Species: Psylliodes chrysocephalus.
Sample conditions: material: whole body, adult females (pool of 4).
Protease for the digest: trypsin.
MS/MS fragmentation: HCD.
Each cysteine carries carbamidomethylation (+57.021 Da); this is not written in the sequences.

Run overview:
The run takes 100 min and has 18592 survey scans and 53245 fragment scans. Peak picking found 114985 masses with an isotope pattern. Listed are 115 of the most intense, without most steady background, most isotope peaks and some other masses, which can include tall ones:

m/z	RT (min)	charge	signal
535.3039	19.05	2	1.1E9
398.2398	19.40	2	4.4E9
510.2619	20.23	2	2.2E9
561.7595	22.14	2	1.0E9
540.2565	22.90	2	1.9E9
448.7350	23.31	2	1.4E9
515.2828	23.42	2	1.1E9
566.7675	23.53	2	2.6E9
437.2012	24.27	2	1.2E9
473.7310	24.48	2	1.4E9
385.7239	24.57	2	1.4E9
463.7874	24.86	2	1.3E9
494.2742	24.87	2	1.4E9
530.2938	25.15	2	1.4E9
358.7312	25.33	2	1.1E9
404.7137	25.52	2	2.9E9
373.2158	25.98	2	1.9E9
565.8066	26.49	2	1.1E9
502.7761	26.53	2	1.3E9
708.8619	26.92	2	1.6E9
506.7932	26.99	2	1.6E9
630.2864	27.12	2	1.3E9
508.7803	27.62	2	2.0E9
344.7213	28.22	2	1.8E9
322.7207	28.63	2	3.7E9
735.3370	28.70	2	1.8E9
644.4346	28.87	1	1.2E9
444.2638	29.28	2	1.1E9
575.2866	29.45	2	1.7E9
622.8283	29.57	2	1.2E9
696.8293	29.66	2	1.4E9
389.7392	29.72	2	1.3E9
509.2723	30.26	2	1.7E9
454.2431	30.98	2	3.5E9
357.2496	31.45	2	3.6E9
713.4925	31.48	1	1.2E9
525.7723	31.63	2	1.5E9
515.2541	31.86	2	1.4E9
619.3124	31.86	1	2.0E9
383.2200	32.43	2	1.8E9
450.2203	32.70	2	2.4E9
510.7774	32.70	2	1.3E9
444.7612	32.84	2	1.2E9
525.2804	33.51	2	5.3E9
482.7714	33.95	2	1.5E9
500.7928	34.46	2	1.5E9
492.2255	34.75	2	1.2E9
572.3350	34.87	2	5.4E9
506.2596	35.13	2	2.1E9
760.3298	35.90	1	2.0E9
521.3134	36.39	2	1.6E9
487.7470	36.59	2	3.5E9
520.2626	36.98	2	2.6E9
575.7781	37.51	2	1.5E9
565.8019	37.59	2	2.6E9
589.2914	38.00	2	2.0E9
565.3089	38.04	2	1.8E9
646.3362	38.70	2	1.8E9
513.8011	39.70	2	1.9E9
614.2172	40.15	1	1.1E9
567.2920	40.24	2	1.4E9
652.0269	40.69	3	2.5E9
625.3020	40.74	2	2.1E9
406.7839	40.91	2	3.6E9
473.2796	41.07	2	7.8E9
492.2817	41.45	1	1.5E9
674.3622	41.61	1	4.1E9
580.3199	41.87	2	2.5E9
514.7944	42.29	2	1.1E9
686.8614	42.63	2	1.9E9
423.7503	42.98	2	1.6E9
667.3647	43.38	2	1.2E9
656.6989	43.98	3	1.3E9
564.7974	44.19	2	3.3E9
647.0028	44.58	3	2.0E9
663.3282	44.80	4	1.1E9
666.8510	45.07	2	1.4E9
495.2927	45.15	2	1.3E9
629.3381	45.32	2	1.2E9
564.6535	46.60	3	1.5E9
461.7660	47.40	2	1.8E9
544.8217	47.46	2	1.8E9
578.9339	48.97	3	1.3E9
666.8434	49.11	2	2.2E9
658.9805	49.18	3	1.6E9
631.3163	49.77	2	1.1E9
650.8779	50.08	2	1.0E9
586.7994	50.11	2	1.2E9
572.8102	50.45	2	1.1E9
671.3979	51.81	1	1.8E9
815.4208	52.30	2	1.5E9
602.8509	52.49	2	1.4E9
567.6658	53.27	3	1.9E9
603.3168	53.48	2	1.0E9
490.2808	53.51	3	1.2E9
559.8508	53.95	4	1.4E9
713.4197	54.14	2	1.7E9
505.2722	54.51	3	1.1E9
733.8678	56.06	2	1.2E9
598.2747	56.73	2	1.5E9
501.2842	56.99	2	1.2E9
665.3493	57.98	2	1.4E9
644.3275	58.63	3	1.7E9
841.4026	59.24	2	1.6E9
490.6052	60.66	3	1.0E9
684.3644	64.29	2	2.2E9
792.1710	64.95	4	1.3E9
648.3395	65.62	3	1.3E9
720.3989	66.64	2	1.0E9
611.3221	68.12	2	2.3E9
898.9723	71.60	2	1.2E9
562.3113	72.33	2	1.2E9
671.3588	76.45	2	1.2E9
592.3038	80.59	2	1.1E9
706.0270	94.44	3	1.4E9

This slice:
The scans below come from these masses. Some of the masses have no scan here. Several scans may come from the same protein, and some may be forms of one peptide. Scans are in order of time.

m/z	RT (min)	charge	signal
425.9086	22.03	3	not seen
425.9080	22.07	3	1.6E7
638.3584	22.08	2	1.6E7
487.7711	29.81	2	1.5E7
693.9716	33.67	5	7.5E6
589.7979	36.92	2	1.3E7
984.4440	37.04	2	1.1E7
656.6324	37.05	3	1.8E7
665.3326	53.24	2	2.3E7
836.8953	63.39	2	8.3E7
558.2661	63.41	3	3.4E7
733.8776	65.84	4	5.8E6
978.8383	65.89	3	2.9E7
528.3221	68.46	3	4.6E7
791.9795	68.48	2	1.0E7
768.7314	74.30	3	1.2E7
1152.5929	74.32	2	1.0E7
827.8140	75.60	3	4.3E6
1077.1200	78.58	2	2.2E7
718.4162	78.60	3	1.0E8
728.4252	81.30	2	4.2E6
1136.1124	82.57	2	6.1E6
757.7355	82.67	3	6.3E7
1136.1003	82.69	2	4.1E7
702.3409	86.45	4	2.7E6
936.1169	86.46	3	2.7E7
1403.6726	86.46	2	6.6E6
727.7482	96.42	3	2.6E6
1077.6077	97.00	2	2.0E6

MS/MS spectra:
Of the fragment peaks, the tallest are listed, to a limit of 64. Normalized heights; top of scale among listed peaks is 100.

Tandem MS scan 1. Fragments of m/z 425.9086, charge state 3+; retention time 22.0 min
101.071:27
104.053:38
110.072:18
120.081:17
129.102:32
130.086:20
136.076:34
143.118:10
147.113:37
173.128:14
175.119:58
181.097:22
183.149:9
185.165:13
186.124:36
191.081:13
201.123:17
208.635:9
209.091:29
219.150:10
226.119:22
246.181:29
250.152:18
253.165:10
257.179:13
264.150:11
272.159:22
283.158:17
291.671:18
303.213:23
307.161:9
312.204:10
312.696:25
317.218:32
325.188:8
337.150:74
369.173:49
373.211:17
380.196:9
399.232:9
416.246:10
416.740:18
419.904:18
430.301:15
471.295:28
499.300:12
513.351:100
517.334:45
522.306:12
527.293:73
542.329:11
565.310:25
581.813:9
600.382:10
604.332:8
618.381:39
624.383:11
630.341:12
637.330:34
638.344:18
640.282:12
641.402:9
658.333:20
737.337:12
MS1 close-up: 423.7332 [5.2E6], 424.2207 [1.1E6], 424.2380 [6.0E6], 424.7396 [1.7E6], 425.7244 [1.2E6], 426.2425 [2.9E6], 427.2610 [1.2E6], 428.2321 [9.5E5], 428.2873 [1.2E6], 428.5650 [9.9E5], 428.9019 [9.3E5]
Annotation: 147.113 (y1 +K); 246.181 (y2 +V); 317.218 (y3 +A); 430.301 (y4 +L); 517.334 (y5 +S); 618.381 (y6 +T); 581.813 (y10++); 399.232 (b3 +IRE); 527.293 (b4 +Q); 264.150 (b4++); 658.333 (b5 +M); 380.196 (b6++ +T); 565.310 (b10++); 129.102 (y1-H2O); 130.086 (y1-NH3); 253.165 (b2-NH3); 499.300 (a4); 630.341 (a5); 419.904 (precursor-H2O+++); 272.159 (internal SLA); 373.211 (internal TSLA); 101.071 (immonium Q); 104.053 (immonium M)
Leading candidate: IREQMTSLAVK
Probability: 99%
Next best: -

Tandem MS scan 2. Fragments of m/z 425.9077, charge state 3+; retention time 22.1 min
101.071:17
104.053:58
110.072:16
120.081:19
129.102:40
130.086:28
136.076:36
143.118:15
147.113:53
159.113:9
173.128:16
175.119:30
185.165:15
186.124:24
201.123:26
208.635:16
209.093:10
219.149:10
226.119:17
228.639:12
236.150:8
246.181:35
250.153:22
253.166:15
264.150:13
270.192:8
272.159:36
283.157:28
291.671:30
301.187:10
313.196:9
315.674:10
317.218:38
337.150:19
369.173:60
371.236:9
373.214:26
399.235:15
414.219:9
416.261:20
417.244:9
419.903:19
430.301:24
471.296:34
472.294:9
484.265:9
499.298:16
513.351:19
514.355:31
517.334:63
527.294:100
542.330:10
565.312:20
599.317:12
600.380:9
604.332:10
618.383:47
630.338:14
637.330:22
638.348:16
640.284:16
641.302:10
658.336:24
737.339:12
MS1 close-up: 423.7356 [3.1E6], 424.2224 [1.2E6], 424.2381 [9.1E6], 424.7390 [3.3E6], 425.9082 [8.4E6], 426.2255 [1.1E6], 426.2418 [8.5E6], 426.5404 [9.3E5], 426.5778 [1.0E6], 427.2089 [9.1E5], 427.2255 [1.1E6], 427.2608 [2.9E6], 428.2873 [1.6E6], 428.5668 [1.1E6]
Same precursor as scan 1 and at about the same time. Recurring here: scan 1's b5, b10++, y1, y2, y3, y4, y5 and y6.
Annotation: 147.113 (y1 +K); 246.181 (y2 +V); 317.218 (y3 +A); 159.113 (y3++); 430.301 (y4 +L); 517.334 (y5 +S); 618.383 (y6 +T); 270.192 (b2 +IR); 399.235 (b3 +E); 527.294 (b4 +Q); 264.150 (b4++); 658.336 (b5 +M); 565.312 (b10++); 129.102 (y1-H2O); 130.086 (y1-NH3); 253.166 (b2-NH3); 641.302 (b5-NH3); 371.236 (a3); 499.298 (a4); 630.338 (a5); 419.903 (precursor-H2O+++); 173.128 (internal SL-CO); 201.123 (internal SL); 272.159 (internal SLA); 101.071 (immonium Q); 104.053 (immonium M)
Leading candidate: IREQMTSLAVK
Probability: 99%
Next best: -

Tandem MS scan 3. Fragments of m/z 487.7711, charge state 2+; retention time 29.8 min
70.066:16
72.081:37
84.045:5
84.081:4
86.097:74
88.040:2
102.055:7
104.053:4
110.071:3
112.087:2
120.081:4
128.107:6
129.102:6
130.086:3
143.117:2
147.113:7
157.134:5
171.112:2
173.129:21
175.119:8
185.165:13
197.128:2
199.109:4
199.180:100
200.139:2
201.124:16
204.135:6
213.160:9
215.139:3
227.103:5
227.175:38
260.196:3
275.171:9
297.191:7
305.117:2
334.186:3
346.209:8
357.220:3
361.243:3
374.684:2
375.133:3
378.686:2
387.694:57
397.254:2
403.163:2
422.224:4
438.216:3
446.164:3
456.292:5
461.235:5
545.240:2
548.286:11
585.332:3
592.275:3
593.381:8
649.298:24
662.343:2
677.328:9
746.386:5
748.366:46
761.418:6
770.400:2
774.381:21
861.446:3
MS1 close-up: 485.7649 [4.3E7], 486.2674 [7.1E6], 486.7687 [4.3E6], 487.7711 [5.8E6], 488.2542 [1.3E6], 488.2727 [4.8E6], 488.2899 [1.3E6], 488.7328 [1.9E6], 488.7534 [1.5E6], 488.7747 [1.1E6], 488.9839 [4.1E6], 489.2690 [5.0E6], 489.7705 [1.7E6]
Annotation: 147.113 (y1 +K); 204.135 (y2 +G); 275.171 (y3 +A); 346.209 (y4 +A); 461.235 (y5 +D); 592.275 (y6 +M); 649.298 (y7 +G); 748.366 (y8 +V); 374.684 (y8++); 861.446 (y9 +I); 227.175 (b2 +LI); 129.102 (y1-H2O); 130.086 (y1-NH3); 422.224 (y9-H2O++); 199.180 (a2); 185.165 (internal IV-CO); 213.160 (internal IV); 375.133 (internal GMDA); 403.163 (internal VGMD); 72.081 (immonium V); 84.081 (immonium K-NH3); 86.097 (immonium L/I); 88.040 (immonium D); 104.053 (immonium M)
Leading candidate: LIVGMDAAGK
Probability: 99%
Next best: -

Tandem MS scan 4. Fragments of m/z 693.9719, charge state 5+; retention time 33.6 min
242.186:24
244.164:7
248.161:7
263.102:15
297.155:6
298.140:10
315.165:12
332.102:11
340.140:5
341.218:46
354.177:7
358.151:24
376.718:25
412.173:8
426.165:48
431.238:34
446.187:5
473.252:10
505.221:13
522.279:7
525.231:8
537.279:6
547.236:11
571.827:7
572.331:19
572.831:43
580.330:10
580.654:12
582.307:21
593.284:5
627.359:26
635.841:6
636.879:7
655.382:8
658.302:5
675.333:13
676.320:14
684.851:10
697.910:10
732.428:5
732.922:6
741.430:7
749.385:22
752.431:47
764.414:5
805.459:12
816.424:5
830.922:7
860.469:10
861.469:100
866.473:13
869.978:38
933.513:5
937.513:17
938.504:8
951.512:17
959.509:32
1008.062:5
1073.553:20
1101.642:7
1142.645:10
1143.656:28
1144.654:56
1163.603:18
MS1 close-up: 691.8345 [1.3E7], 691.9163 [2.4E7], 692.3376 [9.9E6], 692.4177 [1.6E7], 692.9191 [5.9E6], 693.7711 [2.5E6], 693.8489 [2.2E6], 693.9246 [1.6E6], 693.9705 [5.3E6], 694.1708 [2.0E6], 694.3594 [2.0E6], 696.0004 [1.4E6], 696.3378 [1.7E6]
Annotation: 244.164 (y2 +PK); 341.218 (y3 +P); 655.382 (y6 +SVQ); 752.431 (y7 +P); 376.718 (y7++); 866.473 (y8 +N); 937.513 (y9 +A); 1163.603 (y11 +PE); 582.307 (y11++); 242.186 (b2 +LK); 1101.642 (b10); 697.910 (b13++ +PPV); 741.430 (b14++ +S); 805.459 (b15++ +Q); 869.978 (b16++ +E); 951.512 (b17++ +Y); 1008.062 (b18++ +L); 732.428 (b14-H2O++); 732.922 (b14-NH3++); 861.469 (b16-NH3++); 297.155 (internal VSQ-H2O); 298.140 (internal PAE); 315.165 (internal VSQ); 431.238 (internal PHVP); 627.359 (internal PHVPPV)
Leading candidate: LKPAETKPHVPPVSQEYLATNPEANPSVQPPK selected as M+2
Probability: 85%
Next best: -

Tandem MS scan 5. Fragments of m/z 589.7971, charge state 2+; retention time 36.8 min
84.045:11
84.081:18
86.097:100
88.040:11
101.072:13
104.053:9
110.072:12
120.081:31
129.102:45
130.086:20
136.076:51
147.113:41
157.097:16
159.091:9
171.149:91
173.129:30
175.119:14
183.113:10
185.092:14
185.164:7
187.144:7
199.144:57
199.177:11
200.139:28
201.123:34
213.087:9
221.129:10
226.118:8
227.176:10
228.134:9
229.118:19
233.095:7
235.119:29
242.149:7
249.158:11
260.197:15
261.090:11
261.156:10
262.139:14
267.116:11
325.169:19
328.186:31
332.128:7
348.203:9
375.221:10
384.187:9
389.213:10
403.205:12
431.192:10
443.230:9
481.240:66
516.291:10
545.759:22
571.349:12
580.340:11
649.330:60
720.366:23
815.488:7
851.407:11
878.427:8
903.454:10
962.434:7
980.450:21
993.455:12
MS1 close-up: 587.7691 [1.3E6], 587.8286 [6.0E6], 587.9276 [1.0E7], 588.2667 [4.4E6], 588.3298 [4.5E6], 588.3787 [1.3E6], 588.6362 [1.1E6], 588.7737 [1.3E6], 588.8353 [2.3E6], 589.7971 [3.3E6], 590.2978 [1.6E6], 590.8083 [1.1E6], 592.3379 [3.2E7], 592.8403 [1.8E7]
Annotation: 384.187 (y3 +HLD); 481.240 (y4 +P); 649.330 (y6 +PA); 325.169 (y6++); 720.366 (y7 +A); 851.407 (y8 +M); 980.450 (y9 +E); 199.144 (b2 +VV); 328.186 (b3 +E); 229.118 (y2-H2O); 962.434 (y9-H2O); 171.149 (a2); 233.095 (internal EM-CO); 235.119 (internal PH); 261.090 (internal EM); 332.128 (internal EMA); 348.203 (internal PHL); 516.291 (internal PAPHL); 84.045 (immonium E-H2O); 86.097 (immonium L/I); 88.040 (immonium D); 104.053 (immonium M); 110.072 (immonium H)
Leading candidate: VVEMAPAPHLD
Probability: 99%
Next best: -

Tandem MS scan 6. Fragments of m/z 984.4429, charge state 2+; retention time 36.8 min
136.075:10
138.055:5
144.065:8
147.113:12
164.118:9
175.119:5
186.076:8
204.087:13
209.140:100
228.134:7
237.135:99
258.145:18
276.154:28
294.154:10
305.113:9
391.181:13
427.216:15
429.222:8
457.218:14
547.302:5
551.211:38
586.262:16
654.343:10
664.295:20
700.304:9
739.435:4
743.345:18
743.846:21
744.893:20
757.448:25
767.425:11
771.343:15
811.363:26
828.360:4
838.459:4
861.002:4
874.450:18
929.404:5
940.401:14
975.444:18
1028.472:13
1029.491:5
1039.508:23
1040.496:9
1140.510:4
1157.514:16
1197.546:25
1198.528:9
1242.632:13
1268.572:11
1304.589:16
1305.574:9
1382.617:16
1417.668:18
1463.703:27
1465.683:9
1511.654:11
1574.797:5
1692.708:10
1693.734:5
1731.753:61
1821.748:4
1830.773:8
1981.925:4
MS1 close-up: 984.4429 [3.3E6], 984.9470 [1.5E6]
Annotation: 147.113 (y1 +K); 276.154 (y2 +E); 391.181 (y3 +D); 551.211 (y4 +C); 664.295 (y5 +L); 811.363 (y6 +F); 940.401 (y7 +E); 1140.510 (y9 +TV); 1197.546 (y10 +G); 1268.572 (y11 +A); 1382.617 (y12 +N); 1511.654 (y13 +E); 1731.753 (y15 +GY); 237.135 (b2 +HV); 294.154 (b3 +G); 457.218 (b4 +Y); 586.262 (b5 +E); 700.304 (b6 +N); 771.343 (b7 +A); 828.360 (b8 +G); 929.404 (b9 +T); 1028.472 (b10 +V); 1157.514 (b11 +E); 1304.589 (b12 +F); 1417.668 (b13 +L); 1692.708 (b15 +CD); 1821.748 (b16 +E); 258.145 (y2-H2O); 209.140 (a2); 429.222 (a4); 743.345 (a7); 975.444 (precursor-H2O++); 136.075 (immonium Y)
Leading candidate: HVGYENAGTVEFLCDEK
Probability: 99%
Next best: -

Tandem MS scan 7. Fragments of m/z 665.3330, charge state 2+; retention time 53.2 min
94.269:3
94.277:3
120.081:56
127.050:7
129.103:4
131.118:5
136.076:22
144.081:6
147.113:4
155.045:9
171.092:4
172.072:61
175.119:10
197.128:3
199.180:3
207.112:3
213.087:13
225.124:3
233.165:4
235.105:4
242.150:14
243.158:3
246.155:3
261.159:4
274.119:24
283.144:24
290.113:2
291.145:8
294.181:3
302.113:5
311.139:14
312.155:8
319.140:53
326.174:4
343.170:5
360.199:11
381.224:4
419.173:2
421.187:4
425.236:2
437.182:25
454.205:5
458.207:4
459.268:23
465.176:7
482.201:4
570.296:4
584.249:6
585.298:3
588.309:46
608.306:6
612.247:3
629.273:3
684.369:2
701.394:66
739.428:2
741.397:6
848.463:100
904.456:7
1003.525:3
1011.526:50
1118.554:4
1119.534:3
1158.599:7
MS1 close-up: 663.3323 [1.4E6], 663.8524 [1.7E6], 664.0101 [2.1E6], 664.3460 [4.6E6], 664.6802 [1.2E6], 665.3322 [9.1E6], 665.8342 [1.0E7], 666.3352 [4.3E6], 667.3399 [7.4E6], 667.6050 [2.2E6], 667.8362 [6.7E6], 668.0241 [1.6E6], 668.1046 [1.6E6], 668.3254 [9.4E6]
Annotation: 175.119 (y1 +R); 246.155 (y2 +A); 360.199 (y3 +N); 459.268 (y4 +V); 588.309 (y5 +E); 701.394 (y6 +I); 848.463 (y7 +F); 1011.526 (y8 +Y); 1158.599 (y9 +F); 172.072 (b2 +GN); 319.140 (b3 +F); 482.201 (b4 +Y); 629.273 (b5 +F); 343.170 (y3-NH3); 570.296 (y5-H2O); 684.369 (y6-NH3); 155.045 (b2-NH3); 302.113 (b3-NH3); 465.176 (b4-NH3); 612.247 (b5-NH3); 291.145 (a3); 454.205 (a4); 233.165 (internal FI-CO); 261.159 (internal FI); 283.144 (internal FY-CO); 311.139 (internal FY); 458.207 (internal FYF); 120.081 (immonium F); 136.076 (immonium Y)
Leading candidate: GNFYFIEVNAR
Probability: 80%
Next best: GNFYFLEVNAR (20%)
I/L variants: identical fragment masses.

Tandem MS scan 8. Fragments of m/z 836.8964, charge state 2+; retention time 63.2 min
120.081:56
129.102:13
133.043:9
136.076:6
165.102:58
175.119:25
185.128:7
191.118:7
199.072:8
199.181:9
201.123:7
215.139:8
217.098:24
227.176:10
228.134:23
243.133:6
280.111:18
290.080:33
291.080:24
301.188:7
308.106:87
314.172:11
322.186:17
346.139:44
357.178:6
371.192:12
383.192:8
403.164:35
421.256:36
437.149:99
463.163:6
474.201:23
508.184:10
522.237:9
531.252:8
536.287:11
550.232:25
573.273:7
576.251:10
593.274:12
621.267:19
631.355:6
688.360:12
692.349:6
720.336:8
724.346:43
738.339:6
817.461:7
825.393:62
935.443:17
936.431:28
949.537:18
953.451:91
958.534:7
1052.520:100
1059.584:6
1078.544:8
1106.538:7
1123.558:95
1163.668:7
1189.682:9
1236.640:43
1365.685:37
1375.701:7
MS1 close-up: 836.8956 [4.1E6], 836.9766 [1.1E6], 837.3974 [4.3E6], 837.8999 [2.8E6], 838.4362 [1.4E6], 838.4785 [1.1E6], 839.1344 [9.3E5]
Annotation: 175.119 (y1 +R); 322.186 (y2 +F); 421.256 (y3 +V); 536.287 (y4 +D); 724.346 (y6 +GM); 825.393 (y7 +T); 953.451 (y8 +Q); 1052.520 (y9 +V); 1123.558 (y10 +A); 1236.640 (y11 +L); 1365.685 (y12 +E); 308.106 (b2 +FC); 437.149 (b3 +E); 550.232 (b4 +L); 621.267 (b5 +A); 720.336 (b6 +V); 935.443 (y8-H2O); 936.431 (y8-NH3); 1106.538 (y10-NH3); 280.111 (a2); 522.237 (a4); 593.274 (a5); 692.349 (a6); 185.128 (internal LA); 215.139 (internal EL-CO); 228.134 (internal VQ); 243.133 (internal EL); 290.080 (internal CE); 314.172 (internal ELA); 403.164 (internal CEL); 474.201 (internal CELA); 120.081 (immonium F); 133.043 (immonium C(cam))
Leading candidate: FCELAVQTGMDVFR
Probability: 99%
Next best: -

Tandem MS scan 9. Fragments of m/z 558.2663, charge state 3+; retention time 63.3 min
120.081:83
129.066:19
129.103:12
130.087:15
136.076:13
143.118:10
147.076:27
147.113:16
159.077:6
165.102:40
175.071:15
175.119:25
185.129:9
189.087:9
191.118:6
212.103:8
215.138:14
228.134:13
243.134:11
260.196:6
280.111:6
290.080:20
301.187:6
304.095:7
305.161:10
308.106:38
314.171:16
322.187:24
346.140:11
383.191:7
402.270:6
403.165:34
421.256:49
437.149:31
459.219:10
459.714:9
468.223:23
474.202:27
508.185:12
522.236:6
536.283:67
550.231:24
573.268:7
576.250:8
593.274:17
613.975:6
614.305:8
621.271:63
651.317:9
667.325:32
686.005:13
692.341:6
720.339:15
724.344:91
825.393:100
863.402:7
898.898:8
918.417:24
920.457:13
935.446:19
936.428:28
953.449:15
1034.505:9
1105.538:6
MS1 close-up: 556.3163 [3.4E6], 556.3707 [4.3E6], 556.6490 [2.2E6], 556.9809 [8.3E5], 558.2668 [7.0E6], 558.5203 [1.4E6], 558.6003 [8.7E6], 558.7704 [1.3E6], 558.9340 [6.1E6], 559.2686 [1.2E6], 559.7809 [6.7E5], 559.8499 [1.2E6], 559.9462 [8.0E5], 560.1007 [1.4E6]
The same neutral mass as scan 8, at another charge and at about the same time. The peaks in common include scan 8's b6, y1, y2, y3, y4, y6, y7 and y8.
Annotation: 175.119 (y1 +R); 322.187 (y2 +F); 421.256 (y3 +V); 536.283 (y4 +D); 667.325 (y5 +M); 724.344 (y6 +G); 825.393 (y7 +T); 953.449 (y8 +Q); 308.106 (b2 +FC); 437.149 (b3 +E); 550.231 (b4 +L); 621.271 (b5 +A); 720.339 (b6 +V); 305.161 (y2-NH3); 935.446 (y8-H2O); 936.428 (y8-NH3); 468.223 (y8-H2O++); 1034.505 (y9-H2O); 1105.538 (y10-H2O); 280.111 (a2); 522.236 (a4); 593.274 (a5); 692.341 (a6); 159.077 (internal TG); 185.129 (internal LA); 215.138 (internal EL-CO); 228.134 (internal VQ); 243.134 (internal EL); 290.080 (internal CE); 304.095 (internal GMD); 314.171 (internal ELA); 403.165 (internal CEL); 474.202 (internal CELA); 120.081 (immonium F)
Leading candidate: FCELAVQTGMDVFR
Probability: 99%
Next best: -

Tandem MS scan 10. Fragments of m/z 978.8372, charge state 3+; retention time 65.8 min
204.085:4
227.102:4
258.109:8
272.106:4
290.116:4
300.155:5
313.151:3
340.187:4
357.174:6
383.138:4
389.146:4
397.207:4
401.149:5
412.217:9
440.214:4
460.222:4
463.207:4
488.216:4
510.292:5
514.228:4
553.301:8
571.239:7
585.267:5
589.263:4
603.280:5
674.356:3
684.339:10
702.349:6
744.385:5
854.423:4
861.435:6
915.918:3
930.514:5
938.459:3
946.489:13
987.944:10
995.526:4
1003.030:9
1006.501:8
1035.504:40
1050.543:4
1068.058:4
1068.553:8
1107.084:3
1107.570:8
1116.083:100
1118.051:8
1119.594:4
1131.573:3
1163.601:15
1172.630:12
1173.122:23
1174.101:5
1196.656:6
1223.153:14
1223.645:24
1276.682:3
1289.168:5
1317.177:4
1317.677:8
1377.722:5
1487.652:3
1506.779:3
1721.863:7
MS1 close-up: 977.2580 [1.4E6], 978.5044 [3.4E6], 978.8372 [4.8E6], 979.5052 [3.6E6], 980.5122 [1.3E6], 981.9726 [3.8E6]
Annotation: 463.207 (y3 +QCR); 938.459 (y8); 1035.504 (y9 +P); 1163.601 (y10 +K); 1276.682 (y11 +I); 1377.722 (y12 +T); 1506.779 (y13 +E); 1721.863 (y15 +SQ); 861.435 (y15++); 946.489 (y17++ +GI); 1003.030 (y18++ +L); 1116.083 (y20++ +PE); 1172.630 (y21++ +L); 1223.153 (y22++ +T); 1317.177 (y24++ +GM); 300.155 (b3 +VAE); 357.174 (b4 +G); 488.216 (b5 +M); 589.263 (b6 +T); 702.349 (b7 +L); 1107.084 (y20-H2O++); 1107.570 (y20-NH3++); 684.339 (b7-H2O); 460.222 (a5); 674.356 (a7); 227.102 (internal PE); 258.109 (internal QE); 272.106 (internal GMT-H2O); 290.116 (internal GMT); 340.187 (internal LPE); 389.146 (internal AEGM); 397.207 (internal PELG); 510.292 (internal PELGI); 1173.122 (y21++ M+1); 1223.645 (y22++ M+1); 1317.677 (y24++ M+1)
Leading candidate: VAEGMTLPELGISQETIKPSGFAIQCR selected as M+2
Probability: 99%
Next best: -

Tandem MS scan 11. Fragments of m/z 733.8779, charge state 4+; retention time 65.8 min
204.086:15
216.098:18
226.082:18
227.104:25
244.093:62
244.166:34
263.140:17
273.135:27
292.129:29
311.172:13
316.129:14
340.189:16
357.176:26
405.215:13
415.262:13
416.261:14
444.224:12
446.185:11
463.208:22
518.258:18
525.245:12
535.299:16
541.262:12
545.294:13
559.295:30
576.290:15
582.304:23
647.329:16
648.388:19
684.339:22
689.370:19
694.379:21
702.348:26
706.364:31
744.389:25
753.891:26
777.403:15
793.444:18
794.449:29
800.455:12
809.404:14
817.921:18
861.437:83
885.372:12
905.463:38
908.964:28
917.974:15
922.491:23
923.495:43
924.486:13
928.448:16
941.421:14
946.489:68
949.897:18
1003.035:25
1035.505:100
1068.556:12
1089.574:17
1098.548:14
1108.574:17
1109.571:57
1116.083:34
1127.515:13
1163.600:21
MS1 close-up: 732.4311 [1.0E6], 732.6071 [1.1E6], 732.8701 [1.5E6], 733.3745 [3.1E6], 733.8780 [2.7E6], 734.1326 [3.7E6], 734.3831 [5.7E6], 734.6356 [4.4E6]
Annotation: 463.208 (y3 +QCR); 576.290 (y4 +I); 647.329 (y5 +A); 1035.505 (y9); 518.258 (y9++); 1163.600 (y10 +K); 582.304 (y10++); 689.370 (y12++ +TI); 753.891 (y13++ +E); 817.921 (y14++ +Q); 861.437 (y15++ +S); 917.974 (y16++ +I); 946.489 (y17++ +G); 1003.035 (y18++ +L); 1116.083 (y20++ +PE); 744.389 (y20+++); 357.176 (b4); 702.348 (b7 +MTL); 928.448 (b9 +PE); 1098.548 (b11 +LG); 446.185 (y3-NH3); 809.404 (y14-NH3++); 908.964 (y16-H2O++); 684.339 (b7-H2O); 216.098 (internal SQ); 227.104 (internal PE); 292.129 (internal SGF); 340.189 (internal LPE)
Leading candidate: VAEGMTLPELGISQETIKPSGFAIQCR
Probability: 99%
Next best: -

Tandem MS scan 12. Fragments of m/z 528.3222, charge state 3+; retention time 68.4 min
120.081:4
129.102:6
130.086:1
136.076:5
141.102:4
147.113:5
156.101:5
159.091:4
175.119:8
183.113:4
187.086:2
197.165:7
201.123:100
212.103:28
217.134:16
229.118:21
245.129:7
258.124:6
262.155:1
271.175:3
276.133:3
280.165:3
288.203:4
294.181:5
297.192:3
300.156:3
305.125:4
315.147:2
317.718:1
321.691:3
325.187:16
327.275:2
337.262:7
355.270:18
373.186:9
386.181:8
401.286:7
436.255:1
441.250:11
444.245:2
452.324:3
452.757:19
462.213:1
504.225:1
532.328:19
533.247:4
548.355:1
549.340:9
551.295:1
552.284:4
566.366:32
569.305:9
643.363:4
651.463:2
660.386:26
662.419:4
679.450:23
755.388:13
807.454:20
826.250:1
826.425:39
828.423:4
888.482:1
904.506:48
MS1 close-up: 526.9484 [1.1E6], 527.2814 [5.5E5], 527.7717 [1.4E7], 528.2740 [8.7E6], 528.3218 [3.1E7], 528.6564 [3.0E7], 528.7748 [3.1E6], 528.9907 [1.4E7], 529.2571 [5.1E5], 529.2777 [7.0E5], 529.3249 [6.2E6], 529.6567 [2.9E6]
Annotation: 175.119 (y1 +R); 288.203 (y2 +L); 401.286 (y3 +L); 532.328 (y4 +M); 660.386 (y5 +Q); 807.454 (y6 +F); 904.506 (y7 +P); 452.757 (y7++); 355.270 (b3 +KLI); 452.324 (b4 +P); 566.366 (b5 +N); 679.450 (b6 +I); 271.175 (y2-NH3); 643.363 (y5-NH3); 444.245 (y7-NH3++); 337.262 (b3-H2O); 548.355 (b5-H2O); 549.340 (b5-NH3); 662.419 (b6-NH3); 327.275 (a3); 212.103 (internal PN); 217.134 (internal PF-CO); 245.129 (internal PF); 276.133 (internal FQ); 325.187 (internal IPN); 373.186 (internal PFQ); 504.225 (internal PFQM); 120.081 (immonium F)
Leading candidate: KLIPNIPFQMLLR
Probability: 99%
Next best: -
Likely interfering peptide: DIAWQFFK/2 at m/z 527.77, with 147.113 (y1); 229.118 (b2); 294.181 (y2); 300.156 (b3); 441.250 (y3); 569.305 (y4); 755.388 (y5); 826.425 (y6)

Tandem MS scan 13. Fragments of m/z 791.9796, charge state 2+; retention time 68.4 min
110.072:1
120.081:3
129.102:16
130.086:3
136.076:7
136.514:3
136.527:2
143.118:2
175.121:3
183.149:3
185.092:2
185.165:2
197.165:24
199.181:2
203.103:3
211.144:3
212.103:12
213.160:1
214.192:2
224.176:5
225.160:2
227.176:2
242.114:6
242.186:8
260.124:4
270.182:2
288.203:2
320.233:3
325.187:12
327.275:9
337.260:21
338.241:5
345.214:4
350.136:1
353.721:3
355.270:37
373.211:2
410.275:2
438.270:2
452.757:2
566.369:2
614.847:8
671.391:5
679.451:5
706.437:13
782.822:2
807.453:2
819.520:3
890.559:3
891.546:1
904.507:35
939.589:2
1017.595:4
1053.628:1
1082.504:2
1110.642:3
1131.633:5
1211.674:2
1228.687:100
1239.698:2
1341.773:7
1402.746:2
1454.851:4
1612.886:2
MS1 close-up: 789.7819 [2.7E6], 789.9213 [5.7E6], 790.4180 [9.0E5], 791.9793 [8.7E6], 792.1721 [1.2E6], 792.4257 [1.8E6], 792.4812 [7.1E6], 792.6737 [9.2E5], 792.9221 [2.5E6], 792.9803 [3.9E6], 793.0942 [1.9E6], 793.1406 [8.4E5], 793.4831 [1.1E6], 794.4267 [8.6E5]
The same neutral mass as scan 12, at another charge and at about the same time. Recurring here: scan 12's b3, b5, b6, y1, y2, y6, y7 and y7++.
Annotation: 175.121 (y1 +R); 288.203 (y2 +L); 807.453 (y6); 904.507 (y7 +P); 452.757 (y7++); 1017.595 (y8 +I); 1131.633 (y9 +N); 1228.687 (y10 +P); 614.847 (y10++); 1341.773 (y11 +I); 671.391 (y11++); 1454.851 (y12 +L); 242.186 (b2 +KL); 355.270 (b3 +I); 566.369 (b5 +PN); 679.451 (b6 +I); 224.176 (b2-H2O); 225.160 (b2-NH3); 337.260 (b3-H2O); 338.241 (b3-NH3); 214.192 (a2); 327.275 (a3); 183.149 (internal IP-CO); 199.181 (internal LI-CO); 211.144 (internal IP); 212.103 (internal PN); 227.176 (internal LI); 325.187 (internal IPN); 438.270 (internal LIPN); 120.081 (immonium F)
Leading candidate: KLIPNIPFQMLLR
Probability: 99%
Next best: -
Likely interfering peptide: TTGIVLDSGDGVTHTVPIYEGYALPHAILR/4 at m/z 792.17, with 203.103 (b2); 260.124 (b3); 373.211 (b4); 706.437 (y6); 819.520 (y7); 890.559 (y8); 1110.642 (y10); 1402.746 (y12); 1612.886 (y14)

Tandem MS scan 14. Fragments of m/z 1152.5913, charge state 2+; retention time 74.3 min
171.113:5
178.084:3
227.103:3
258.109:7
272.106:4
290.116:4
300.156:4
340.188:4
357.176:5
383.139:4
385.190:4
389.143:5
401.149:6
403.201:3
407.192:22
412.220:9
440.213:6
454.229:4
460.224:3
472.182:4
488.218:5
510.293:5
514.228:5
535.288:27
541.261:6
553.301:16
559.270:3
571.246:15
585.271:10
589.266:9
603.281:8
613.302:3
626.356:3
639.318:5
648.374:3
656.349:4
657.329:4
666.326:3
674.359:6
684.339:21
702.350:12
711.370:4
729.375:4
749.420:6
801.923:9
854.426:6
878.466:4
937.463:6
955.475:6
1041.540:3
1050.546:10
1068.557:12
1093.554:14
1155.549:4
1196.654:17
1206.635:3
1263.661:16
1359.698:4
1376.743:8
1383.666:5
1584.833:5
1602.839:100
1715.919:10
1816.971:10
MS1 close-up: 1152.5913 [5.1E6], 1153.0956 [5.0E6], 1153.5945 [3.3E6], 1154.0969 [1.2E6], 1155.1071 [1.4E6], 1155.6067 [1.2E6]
Compared with scan 11, this peptide measures about 628.31 Da lighter. Recurring here: that scan's b4 and b7. Shifted by that mass, divided by the ion's charge: scan 11's y9 to 407.192 (y4 here), y10 to 535.288 (y5 here), y20++ to 801.923 (y15++ here).
Annotation: 407.192 (y4); 535.288 (y5 +K); 648.374 (y6 +I); 749.420 (y7 +T); 878.466 (y8 +E); 1093.554 (y10 +SQ); 1206.635 (y11 +I); 1263.661 (y12 +G); 1376.743 (y13 +L); 1602.839 (y15 +PE); 801.923 (y15++); 1715.919 (y16 +L); 1816.971 (y17 +T); 171.113 (b2 +VA); 300.156 (b3 +E); 357.176 (b4 +G); 488.218 (b5 +M); 589.266 (b6 +T); 702.350 (b7 +L); 1584.833 (y15-H2O); 684.339 (b7-H2O); 460.224 (a5); 674.359 (a7); 227.103 (internal PE); 258.109 (internal QE); 272.106 (internal GMT-H2O); 290.116 (internal GMT); 340.188 (internal LPE); 403.201 (internal GMTL); 510.293 (internal PELGI)
Leading candidate: VAEGMTLPELGISQETIKPSGF
Probability: 99%
Next best: -

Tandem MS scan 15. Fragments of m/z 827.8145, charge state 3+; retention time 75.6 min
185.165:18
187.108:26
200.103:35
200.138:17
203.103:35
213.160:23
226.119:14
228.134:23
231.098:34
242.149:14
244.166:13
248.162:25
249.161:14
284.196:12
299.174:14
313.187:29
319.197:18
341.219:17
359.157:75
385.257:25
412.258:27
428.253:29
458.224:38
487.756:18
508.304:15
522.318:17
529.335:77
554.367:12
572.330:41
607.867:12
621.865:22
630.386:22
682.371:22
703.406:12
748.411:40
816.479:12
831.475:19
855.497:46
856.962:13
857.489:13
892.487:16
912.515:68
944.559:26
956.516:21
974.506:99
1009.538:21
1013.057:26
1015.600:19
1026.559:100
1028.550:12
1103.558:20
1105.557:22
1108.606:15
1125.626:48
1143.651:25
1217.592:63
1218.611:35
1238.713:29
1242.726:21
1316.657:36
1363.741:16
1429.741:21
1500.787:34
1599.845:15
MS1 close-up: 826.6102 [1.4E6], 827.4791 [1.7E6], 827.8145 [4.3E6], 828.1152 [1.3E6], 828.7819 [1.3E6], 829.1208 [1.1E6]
Annotation: 248.162 (y2 +TK); 319.197 (y3 +A); 529.335 (y5 +PL); 630.386 (y6 +T); 855.497 (y8 +PQ); 428.253 (y8++); 912.515 (y9 +G); 1026.559 (y10 +N); 1125.626 (y11 +V); 1238.713 (y12 +L); 200.103 (b2 +AQ); 554.367 (b5 +KLL); 831.475 (b7 +NY); 944.559 (b8 +L); 1015.600 (b9 +A); 508.304 (b9++); 1143.651 (b10 +Q); 572.330 (b10++); 1242.726 (b11 +V); 621.865 (b11++); 1009.538 (y10-NH3); 1108.606 (y11-NH3); 816.479 (y16-H2O++); 185.165 (internal VL-CO); 200.138 (internal LN-CO); 213.160 (internal VL); 226.119 (internal PQ); 228.134 (internal LN); 299.174 (internal AQV); 313.187 (internal LAQ); 341.219 (internal LLN); 412.258 (internal LAQV)
Leading candidate: AQKLLNYLAQVLVNGPQTPLATK selected as M+1
Probability: 99%
Next best: -

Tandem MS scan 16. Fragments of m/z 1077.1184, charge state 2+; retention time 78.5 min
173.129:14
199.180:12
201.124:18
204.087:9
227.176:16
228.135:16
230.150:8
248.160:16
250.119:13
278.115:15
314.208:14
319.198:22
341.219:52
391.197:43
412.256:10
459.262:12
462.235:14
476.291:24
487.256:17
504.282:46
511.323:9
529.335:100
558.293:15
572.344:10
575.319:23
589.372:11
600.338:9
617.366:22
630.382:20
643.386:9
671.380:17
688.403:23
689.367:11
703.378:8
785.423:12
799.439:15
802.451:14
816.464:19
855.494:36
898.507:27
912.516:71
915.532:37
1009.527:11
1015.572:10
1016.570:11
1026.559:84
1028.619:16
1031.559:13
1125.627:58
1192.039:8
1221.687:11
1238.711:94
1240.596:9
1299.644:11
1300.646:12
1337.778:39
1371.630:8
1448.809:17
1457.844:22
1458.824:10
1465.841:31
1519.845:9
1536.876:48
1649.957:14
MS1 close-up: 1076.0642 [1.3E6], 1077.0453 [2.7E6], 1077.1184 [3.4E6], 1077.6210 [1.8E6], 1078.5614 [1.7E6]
Annotation: 248.160 (y2 +TK); 319.198 (y3 +A); 529.335 (y5 +PL); 630.382 (y6 +T); 855.494 (y8 +PQ); 912.516 (y9 +G); 1026.559 (y10 +N); 1125.627 (y11 +V); 1238.711 (y12 +L); 1337.778 (y13 +V); 1465.841 (y14 +Q); 1536.876 (y15 +A); 1649.957 (y16 +L); 227.176 (b2 +LL); 341.219 (b3 +N); 504.282 (b4 +Y); 617.366 (b5 +L); 688.403 (b6 +A); 816.464 (b7 +Q); 915.532 (b8 +V); 1028.619 (b9 +L); 230.150 (y2-H2O); 511.323 (y5-H2O); 1009.527 (y10-NH3); 1221.687 (y12-NH3); 1448.809 (y14-NH3); 1519.845 (y15-NH3); 487.256 (b4-NH3); 600.338 (b5-NH3); 671.380 (b6-NH3); 799.439 (b7-NH3); 898.507 (b8-NH3); 199.180 (a2); 476.291 (a4); 589.372 (a5); 228.135 (internal LN); 250.119 (internal NY-CO); 278.115 (internal NY); 391.197 (internal LNY); 412.256 (internal LAQV); 462.235 (internal NYLA)
Leading candidate: LLNYLAQVLVNGPQTPLATK
Probability: 99%
Next best: -

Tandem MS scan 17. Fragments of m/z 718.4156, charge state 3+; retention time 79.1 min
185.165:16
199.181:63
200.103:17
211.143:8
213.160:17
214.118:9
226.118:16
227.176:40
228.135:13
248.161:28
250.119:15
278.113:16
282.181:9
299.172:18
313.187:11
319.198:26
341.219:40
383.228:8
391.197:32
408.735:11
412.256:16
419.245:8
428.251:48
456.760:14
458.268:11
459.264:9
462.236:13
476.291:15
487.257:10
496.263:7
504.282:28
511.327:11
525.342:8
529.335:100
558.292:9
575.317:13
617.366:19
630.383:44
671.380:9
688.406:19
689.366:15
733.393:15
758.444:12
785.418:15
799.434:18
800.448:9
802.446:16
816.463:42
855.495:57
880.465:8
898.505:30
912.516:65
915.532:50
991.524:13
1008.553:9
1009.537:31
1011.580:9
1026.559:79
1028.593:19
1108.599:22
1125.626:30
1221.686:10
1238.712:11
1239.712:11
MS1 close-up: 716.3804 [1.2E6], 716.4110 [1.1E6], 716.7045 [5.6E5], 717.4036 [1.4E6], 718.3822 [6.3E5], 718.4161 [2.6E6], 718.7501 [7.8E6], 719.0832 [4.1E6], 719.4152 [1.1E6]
The same neutral mass as scan 16, at another charge. The peaks in common include that scan's y3, y5, y6, y8, y9, y10, y11 and y12.
Annotation: 248.161 (y2 +TK); 319.198 (y3 +A); 529.335 (y5 +PL); 630.383 (y6 +T); 758.444 (y7 +Q); 855.495 (y8 +P); 428.251 (y8++); 912.516 (y9 +G); 456.760 (y9++); 1026.559 (y10 +N); 1125.626 (y11 +V); 1238.712 (y12 +L); 227.176 (b2 +LL); 341.219 (b3 +N); 504.282 (b4 +Y); 617.366 (b5 +L); 688.406 (b6 +A); 816.463 (b7 +Q); 915.532 (b8 +V); 511.327 (y5-H2O); 419.245 (y8-H2O++); 1008.553 (y10-H2O); 1009.537 (y10-NH3); 1108.599 (y11-NH3); 1221.686 (y12-NH3); 487.257 (b4-NH3); 671.380 (b6-NH3); 799.434 (b7-NH3); 898.505 (b8-NH3); 1011.580 (b9-NH3); 199.181 (a2); 185.165 (internal VL-CO); 200.103 (internal AQ); 211.143 (internal PL); 213.160 (internal VL); 214.118 (internal VN); 226.118 (internal PQ); 228.135 (internal LN); 250.119 (internal NY-CO); 278.113 (internal NY); 282.181 (internal PLA); 299.172 (internal AQV); 313.187 (internal LAQ); 383.228 (internal TPLA); 391.197 (internal LNY); 412.256 (internal LAQV); 462.236 (internal NYLA); 1239.712 (y12 M+1)
Leading candidate: LLNYLAQVLVNGPQTPLATK
Probability: 99%
Next best: -

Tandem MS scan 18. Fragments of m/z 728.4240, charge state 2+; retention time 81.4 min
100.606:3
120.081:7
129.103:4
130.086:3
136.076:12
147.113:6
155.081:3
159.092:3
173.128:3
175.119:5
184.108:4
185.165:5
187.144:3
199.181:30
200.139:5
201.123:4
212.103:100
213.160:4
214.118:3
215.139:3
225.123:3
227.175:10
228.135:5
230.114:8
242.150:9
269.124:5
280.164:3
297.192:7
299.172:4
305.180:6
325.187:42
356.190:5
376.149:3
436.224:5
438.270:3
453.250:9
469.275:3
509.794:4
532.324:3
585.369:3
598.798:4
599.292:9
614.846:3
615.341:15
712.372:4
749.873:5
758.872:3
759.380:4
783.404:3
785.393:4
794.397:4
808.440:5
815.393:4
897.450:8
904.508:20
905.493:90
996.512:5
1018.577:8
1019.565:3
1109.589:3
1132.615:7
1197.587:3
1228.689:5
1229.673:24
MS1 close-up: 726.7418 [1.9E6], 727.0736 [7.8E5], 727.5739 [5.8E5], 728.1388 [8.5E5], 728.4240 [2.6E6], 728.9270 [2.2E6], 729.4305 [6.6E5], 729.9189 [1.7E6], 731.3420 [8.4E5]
Annotation: 175.119 (y1 +R); 532.324 (y4 +MLL); 808.440 (y6 +FQ[Deamidated]); 905.493 (y7 +P); 453.250 (y7++); 1018.577 (y8 +I); 509.794 (y8++); 1132.615 (y9 +N); 1229.673 (y10 +P); 615.341 (y10++); 227.175 (b2 +LI); 438.270 (b4 +PN); 199.181 (a2); 325.187 (internal IPN); 120.081 (immonium F)
Leading candidate: LIPNIPFQ[Deamidated]MLLR
Probability: 95%
Next best: -

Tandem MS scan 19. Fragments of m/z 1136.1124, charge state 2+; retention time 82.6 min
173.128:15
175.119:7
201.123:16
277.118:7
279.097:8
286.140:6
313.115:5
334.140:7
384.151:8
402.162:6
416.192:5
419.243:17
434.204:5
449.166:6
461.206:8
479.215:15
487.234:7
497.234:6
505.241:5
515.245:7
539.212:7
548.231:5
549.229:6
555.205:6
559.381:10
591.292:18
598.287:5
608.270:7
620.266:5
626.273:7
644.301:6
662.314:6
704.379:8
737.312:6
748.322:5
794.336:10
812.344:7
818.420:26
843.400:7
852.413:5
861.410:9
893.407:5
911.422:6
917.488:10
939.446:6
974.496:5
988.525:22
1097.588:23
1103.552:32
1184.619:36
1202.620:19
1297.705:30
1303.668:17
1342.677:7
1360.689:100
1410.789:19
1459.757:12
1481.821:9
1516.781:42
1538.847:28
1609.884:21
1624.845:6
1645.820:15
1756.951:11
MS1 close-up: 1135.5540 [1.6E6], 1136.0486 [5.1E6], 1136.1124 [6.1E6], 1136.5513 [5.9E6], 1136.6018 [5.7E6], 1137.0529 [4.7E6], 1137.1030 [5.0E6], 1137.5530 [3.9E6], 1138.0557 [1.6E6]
Annotation: 559.381 (y5); 1097.588 (y9); 1184.619 (y10 +S); 1297.705 (y11 +I); 1410.789 (y12 +I); 1481.821 (y13 +A); 1538.847 (y14 +G); 1609.884 (y15 +A); 1756.951 (y16 +F); 286.140 (b3 +LDG); 515.245 (b6 +ASA); 662.314 (b7 +F); 861.410 (b10 +AGA); 974.496 (b11 +I); 497.234 (b6-H2O); 644.301 (b7-H2O); 843.400 (b10-H2O); 201.123 (a2); 479.215 (internal YDSL); 539.212 (internal PYYD)
Leading candidate: LDGASAFAGAIISPYYDSLLVK
Probability: 90%
Next best: -

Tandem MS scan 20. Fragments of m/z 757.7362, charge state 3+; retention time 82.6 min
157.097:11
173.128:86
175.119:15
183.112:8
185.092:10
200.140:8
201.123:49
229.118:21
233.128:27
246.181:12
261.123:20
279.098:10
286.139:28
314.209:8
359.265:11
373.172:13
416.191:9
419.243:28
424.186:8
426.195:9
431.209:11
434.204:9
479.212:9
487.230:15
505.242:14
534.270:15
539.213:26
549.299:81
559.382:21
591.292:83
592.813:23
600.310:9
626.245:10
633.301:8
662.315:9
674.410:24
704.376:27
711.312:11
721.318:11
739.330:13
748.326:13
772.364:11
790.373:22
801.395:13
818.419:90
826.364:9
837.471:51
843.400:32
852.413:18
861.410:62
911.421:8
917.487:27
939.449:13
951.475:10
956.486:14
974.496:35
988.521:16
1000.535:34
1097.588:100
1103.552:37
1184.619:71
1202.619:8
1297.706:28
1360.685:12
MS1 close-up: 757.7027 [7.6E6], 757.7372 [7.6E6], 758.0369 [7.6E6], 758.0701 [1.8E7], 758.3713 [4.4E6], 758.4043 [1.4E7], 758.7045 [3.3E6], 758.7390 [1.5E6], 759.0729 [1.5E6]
The same neutral mass as scan 19, at another charge and at about the same time. Shared peaks include that scan's b3, b7, b10, b11, y5, y9, y10 and y11.
Annotation: 246.181 (y2 +VK); 359.265 (y3 +L); 559.382 (y5 +SL); 674.410 (y6 +D); 837.471 (y7 +Y); 419.243 (y7++); 1000.535 (y8 +Y); 1097.588 (y9 +P); 549.299 (y9++); 1184.619 (y10 +S); 592.813 (y10++); 1297.706 (y11 +I); 229.118 (b2 +LD); 286.139 (b3 +G); 662.315 (b7); 790.373 (b9 +AG); 861.410 (b10 +A); 974.496 (b11 +I); 426.195 (b5-H2O); 772.364 (b9-H2O); 843.400 (b10-H2O); 956.486 (b11-H2O); 201.123 (a2); 157.097 (internal SP-CO); 185.092 (internal SP); 233.128 (internal PY-CO); 261.123 (internal PY); 279.098 (internal YD); 314.209 (internal IIS); 424.186 (internal PYY); 479.212 (internal YDSL); 539.213 (internal PYYD); 626.245 (internal PYYDS); 739.330 (internal PYYDSL)
Leading candidate: LDGASAFAGAIISPYYDSLLVK
Probability: 99%
Next best: -

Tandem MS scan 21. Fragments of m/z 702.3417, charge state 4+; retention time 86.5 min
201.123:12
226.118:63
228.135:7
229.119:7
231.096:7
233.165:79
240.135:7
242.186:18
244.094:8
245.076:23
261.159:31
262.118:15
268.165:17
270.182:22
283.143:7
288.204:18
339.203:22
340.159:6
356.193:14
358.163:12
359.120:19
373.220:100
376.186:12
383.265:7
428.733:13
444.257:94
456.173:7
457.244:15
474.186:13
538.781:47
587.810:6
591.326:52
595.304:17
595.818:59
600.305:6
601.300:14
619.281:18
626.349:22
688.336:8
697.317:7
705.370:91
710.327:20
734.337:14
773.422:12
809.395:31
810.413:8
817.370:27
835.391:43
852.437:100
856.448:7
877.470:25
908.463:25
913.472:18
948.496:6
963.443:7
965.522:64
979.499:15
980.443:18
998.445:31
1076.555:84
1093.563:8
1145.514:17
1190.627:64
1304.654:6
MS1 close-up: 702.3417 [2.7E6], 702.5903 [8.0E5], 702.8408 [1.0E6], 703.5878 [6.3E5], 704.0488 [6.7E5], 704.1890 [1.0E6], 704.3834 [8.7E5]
Annotation: 373.220 (y3 +PTR); 444.257 (y4 +A); 591.326 (y5 +F); 705.370 (y6 +N); 852.437 (y7 +F); 965.522 (y8 +L); 1093.563 (y9 +Q); 1190.627 (y10 +P); 595.818 (y10++); 261.159 (b2 +FL); 376.186 (b3 +N[Deamidated]); 734.337 (b7); 835.391 (b8 +T); 998.445 (b9 +Y); 1145.514 (b10 +F); 356.193 (y3-NH3); 688.336 (y6-NH3); 948.496 (y8-NH3); 1076.555 (y9-NH3); 538.781 (y9-NH3++); 601.300 (b6-H2O); 817.370 (b8-H2O); 980.443 (b9-H2O); 233.165 (a2); 201.123 (internal LN[Deamidated]-CO); 226.118 (internal PQ); 229.119 (internal LN[Deamidated]); 244.094 (internal EN); 245.076 (internal DE); 262.118 (internal FN); 339.203 (internal PQL); 340.159 (internal NPQ); 358.163 (internal IDE); 359.120 (internal DEN); 456.173 (internal DENP)
Leading candidate: FLN[Deamidated]GSVDTYFIDENPQLFNFAPTR
Probability: 98%
Next best: -

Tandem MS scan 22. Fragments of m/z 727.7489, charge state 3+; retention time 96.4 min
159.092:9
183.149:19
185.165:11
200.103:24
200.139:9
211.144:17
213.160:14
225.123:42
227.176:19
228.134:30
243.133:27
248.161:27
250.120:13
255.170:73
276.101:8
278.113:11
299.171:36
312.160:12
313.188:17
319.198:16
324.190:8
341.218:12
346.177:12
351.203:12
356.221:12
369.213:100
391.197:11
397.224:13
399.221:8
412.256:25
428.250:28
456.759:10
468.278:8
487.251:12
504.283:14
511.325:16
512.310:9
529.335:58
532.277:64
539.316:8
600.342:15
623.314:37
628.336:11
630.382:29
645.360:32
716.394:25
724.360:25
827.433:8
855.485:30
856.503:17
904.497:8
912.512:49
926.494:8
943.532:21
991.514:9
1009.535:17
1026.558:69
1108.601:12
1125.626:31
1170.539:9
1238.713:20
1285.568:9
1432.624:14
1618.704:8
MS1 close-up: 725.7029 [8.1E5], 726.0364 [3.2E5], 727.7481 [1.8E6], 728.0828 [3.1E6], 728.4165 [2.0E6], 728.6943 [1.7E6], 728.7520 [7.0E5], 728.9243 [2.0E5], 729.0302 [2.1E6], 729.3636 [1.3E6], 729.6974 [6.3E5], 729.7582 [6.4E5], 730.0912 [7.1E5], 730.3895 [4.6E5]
Relative to scan 17, this peptide measures about 28.00 Da heavier. Shared peaks include that scan's y5, y6, y8++, y9, y9++, y10, y11 and y12. Moved by the same mass: scan 17's b2 to 255.170, b3 to 369.213, b4 to 532.277, b5 to 645.360, b6 to 716.394.
Annotation: 248.161 (y2 +TK); 319.198 (y3 +A); 529.335 (y5 +PL); 630.382 (y6 +T); 428.250 (y8++ +PQ); 912.512 (y9 +G); 456.759 (y9++); 1026.558 (y10 +N); 1125.626 (y11 +V); 1238.713 (y12 +L); 255.170 (b2 +[Formyl]-LL); 369.213 (b3 +N); 532.277 (b4 +Y); 645.360 (b5 +L); 716.394 (b6 +A); 943.532 (b8 +QV); 511.325 (y5-H2O); 512.310 (y5-NH3); 1009.535 (y10-NH3); 1108.601 (y11-NH3); 351.203 (b3-H2O); 628.336 (b5-NH3); 827.433 (b7-NH3); 926.494 (b8-NH3); 227.176 (a2); 341.218 (a3); 504.283 (a4); 183.149 (internal PL-CO); 185.165 (internal VL-CO); 200.103 (internal AQ); 200.139 (internal LN-CO); 211.144 (internal PL); 213.160 (internal VL); 228.134 (internal LN); 250.120 (internal NY-CO); 278.113 (internal NY); 299.171 (internal AQV); 313.188 (internal LAQ); 391.197 (internal LNY); 412.256 (internal LAQV)
Leading candidate: [Formyl]-LLNYLAQVLVNGPQTPLATK
Probability: 75%
Next best: -

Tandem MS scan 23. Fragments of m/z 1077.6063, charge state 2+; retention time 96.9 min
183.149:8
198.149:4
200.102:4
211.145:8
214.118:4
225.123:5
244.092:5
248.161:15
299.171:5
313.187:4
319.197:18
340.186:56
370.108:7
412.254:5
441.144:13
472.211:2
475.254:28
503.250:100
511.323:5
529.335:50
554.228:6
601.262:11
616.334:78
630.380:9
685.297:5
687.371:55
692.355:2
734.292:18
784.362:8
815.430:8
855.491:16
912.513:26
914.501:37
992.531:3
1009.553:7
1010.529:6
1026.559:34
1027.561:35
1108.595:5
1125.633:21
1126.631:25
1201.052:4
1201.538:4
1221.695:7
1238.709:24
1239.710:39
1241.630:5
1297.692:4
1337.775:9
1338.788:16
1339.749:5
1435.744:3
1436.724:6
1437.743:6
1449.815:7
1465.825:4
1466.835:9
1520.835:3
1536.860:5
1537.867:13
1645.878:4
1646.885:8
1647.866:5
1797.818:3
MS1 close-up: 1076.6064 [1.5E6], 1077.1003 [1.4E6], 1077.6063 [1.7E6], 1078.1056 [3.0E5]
Relative to scan 17, the neutral mass is about 0.97 Da heavier. Recurring here: that scan's y2, y3, y5, y6, y8 and y9. Moved by the same mass: that scan's y12 to 1239.710.
Annotation: 248.161 (y2 +TK); 319.197 (y3 +A); 529.335 (y5 +PL); 630.380 (y6 +T); 855.491 (y8 +PQ); 912.513 (y9 +G); 1027.561 (y10 +N[Deamidated]); 1126.631 (y11 +V); 1239.710 (y12 +L); 1338.788 (y13 +V); 1466.835 (y14 +Q); 1537.867 (y15 +A); 511.323 (y5-H2O); 1010.529 (y10-NH3); 1108.595 (y11-H2O); 1221.695 (y12-H2O); 1449.815 (y14-NH3); 1520.835 (y15-NH3); 299.171 (internal AQV); 313.187 (internal LAQ); 412.254 (internal LAQV)
Leading candidate: LLNYLAQVLVN[Deamidated]GPQTPLATK
Probability: 85%
Next best: LLNYLAQ[Deamidated]VLVNGPQTPLATK (5%)
The fragments leave the site open.

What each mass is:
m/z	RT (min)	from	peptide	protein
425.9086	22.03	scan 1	IREQMTSLAVK	Pyruvate carboxylase (A0A9P0CYZ9)
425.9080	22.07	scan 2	IREQMTSLAVK	Pyruvate carboxylase (A0A9P0CYZ9)
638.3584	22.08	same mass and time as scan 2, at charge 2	IREQMTSLAVK	Pyruvate carboxylase (A0A9P0CYZ9)
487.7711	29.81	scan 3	LIVGMDAAGK	Pyruvate carboxylase (A0A9P0CYZ9)
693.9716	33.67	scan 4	LKPAETKPHVPPVSQEYLATNPEANPSVQPPK selected as M+2	Pyruvate carboxylase (A0A9P0CYZ9)
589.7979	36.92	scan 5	VVEMAPAPHLD	Pyruvate carboxylase (A0A9P0CYZ9)
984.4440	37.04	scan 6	HVGYENAGTVEFLCDEK	Pyruvate carboxylase (A0A9P0CYZ9)
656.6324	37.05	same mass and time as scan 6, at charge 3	HVGYENAGTVEFLCDEK	Pyruvate carboxylase (A0A9P0CYZ9)
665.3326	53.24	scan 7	GNFYFIEVNAR (I or L uncertain)	Pyruvate carboxylase (A0A9P0CYZ9)
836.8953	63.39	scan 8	FCELAVQTGMDVFR	Pyruvate carboxylase (A0A9P0CYZ9)
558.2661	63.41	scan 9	FCELAVQTGMDVFR	Pyruvate carboxylase (A0A9P0CYZ9)
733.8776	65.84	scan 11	VAEGMTLPELGISQETIKPSGFAIQCR	Pyruvate carboxylase (A0A9P0CYZ9)
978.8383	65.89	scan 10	VAEGMTLPELGISQETIKPSGFAIQCR selected as M+2	Pyruvate carboxylase (A0A9P0CYZ9)
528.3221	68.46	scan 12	KLIPNIPFQMLLR	Pyruvate carboxylase (A0A9P0CYZ9)
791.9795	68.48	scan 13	KLIPNIPFQMLLR	Pyruvate carboxylase (A0A9P0CYZ9)
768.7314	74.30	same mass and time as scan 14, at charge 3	VAEGMTLPELGISQETIKPSGF	Pyruvate carboxylase (A0A9P0CYZ9)
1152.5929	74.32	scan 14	VAEGMTLPELGISQETIKPSGF	Pyruvate carboxylase (A0A9P0CYZ9)
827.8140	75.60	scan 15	AQKLLNYLAQVLVNGPQTPLATK selected as M+1	Pyruvate carboxylase (A0A9P0CYZ9)
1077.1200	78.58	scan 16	LLNYLAQVLVNGPQTPLATK	Pyruvate carboxylase (A0A9P0CYZ9)
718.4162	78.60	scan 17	LLNYLAQVLVNGPQTPLATK	Pyruvate carboxylase (A0A9P0CYZ9)
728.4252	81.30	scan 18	LIPNIPFQ[Deamidated]MLLR	Pyruvate carboxylase (A0A9P0CYZ9)
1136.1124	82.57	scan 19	LDGASAFAGAIISPYYDSLLVK	Pyruvate carboxylase (A0A9P0CYZ9)
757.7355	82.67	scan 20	LDGASAFAGAIISPYYDSLLVK	Pyruvate carboxylase (A0A9P0CYZ9)
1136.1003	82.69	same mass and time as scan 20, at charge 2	LDGASAFAGAIISPYYDSLLVK	Pyruvate carboxylase (A0A9P0CYZ9)
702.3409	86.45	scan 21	FLN[Deamidated]GSVDTYFIDENPQLFNFAPTR	Pyruvate carboxylase (A0A9P0CYZ9)
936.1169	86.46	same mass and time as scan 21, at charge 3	FLN[Deamidated]GSVDTYFIDENPQLFNFAPTR	Pyruvate carboxylase (A0A9P0CYZ9)
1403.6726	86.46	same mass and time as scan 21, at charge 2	FLN[Deamidated]GSVDTYFIDENPQLFNFAPTR	Pyruvate carboxylase (A0A9P0CYZ9)
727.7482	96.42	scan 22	[Formyl]-LLNYLAQVLVNGPQTPLATK (uncertain)	Pyruvate carboxylase (A0A9P0CYZ9), if the peptide is right
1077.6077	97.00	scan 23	LLNYLAQVLVN[Deamidated]GPQTPLATK (site uncertain)	Pyruvate carboxylase (A0A9P0CYZ9)

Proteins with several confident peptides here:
- Scans 1, 2, 3, 4, 5, 6, 7, 8, 9, 10, 11, 12, 13, 14, 15, 16, 17, 18, 19, 20, 21 and 23: 15 peptides of Pyruvate carboxylase (PSYICH_LOCUS11609, A0A9P0CYZ9). These scans cover residues 268-278, 281-291, 295-322, 345-371, 401-422, 465-488, 491-545, 638-650, 668-681 and 692-701 of its 1184 residues. Scan 22 may belong here too.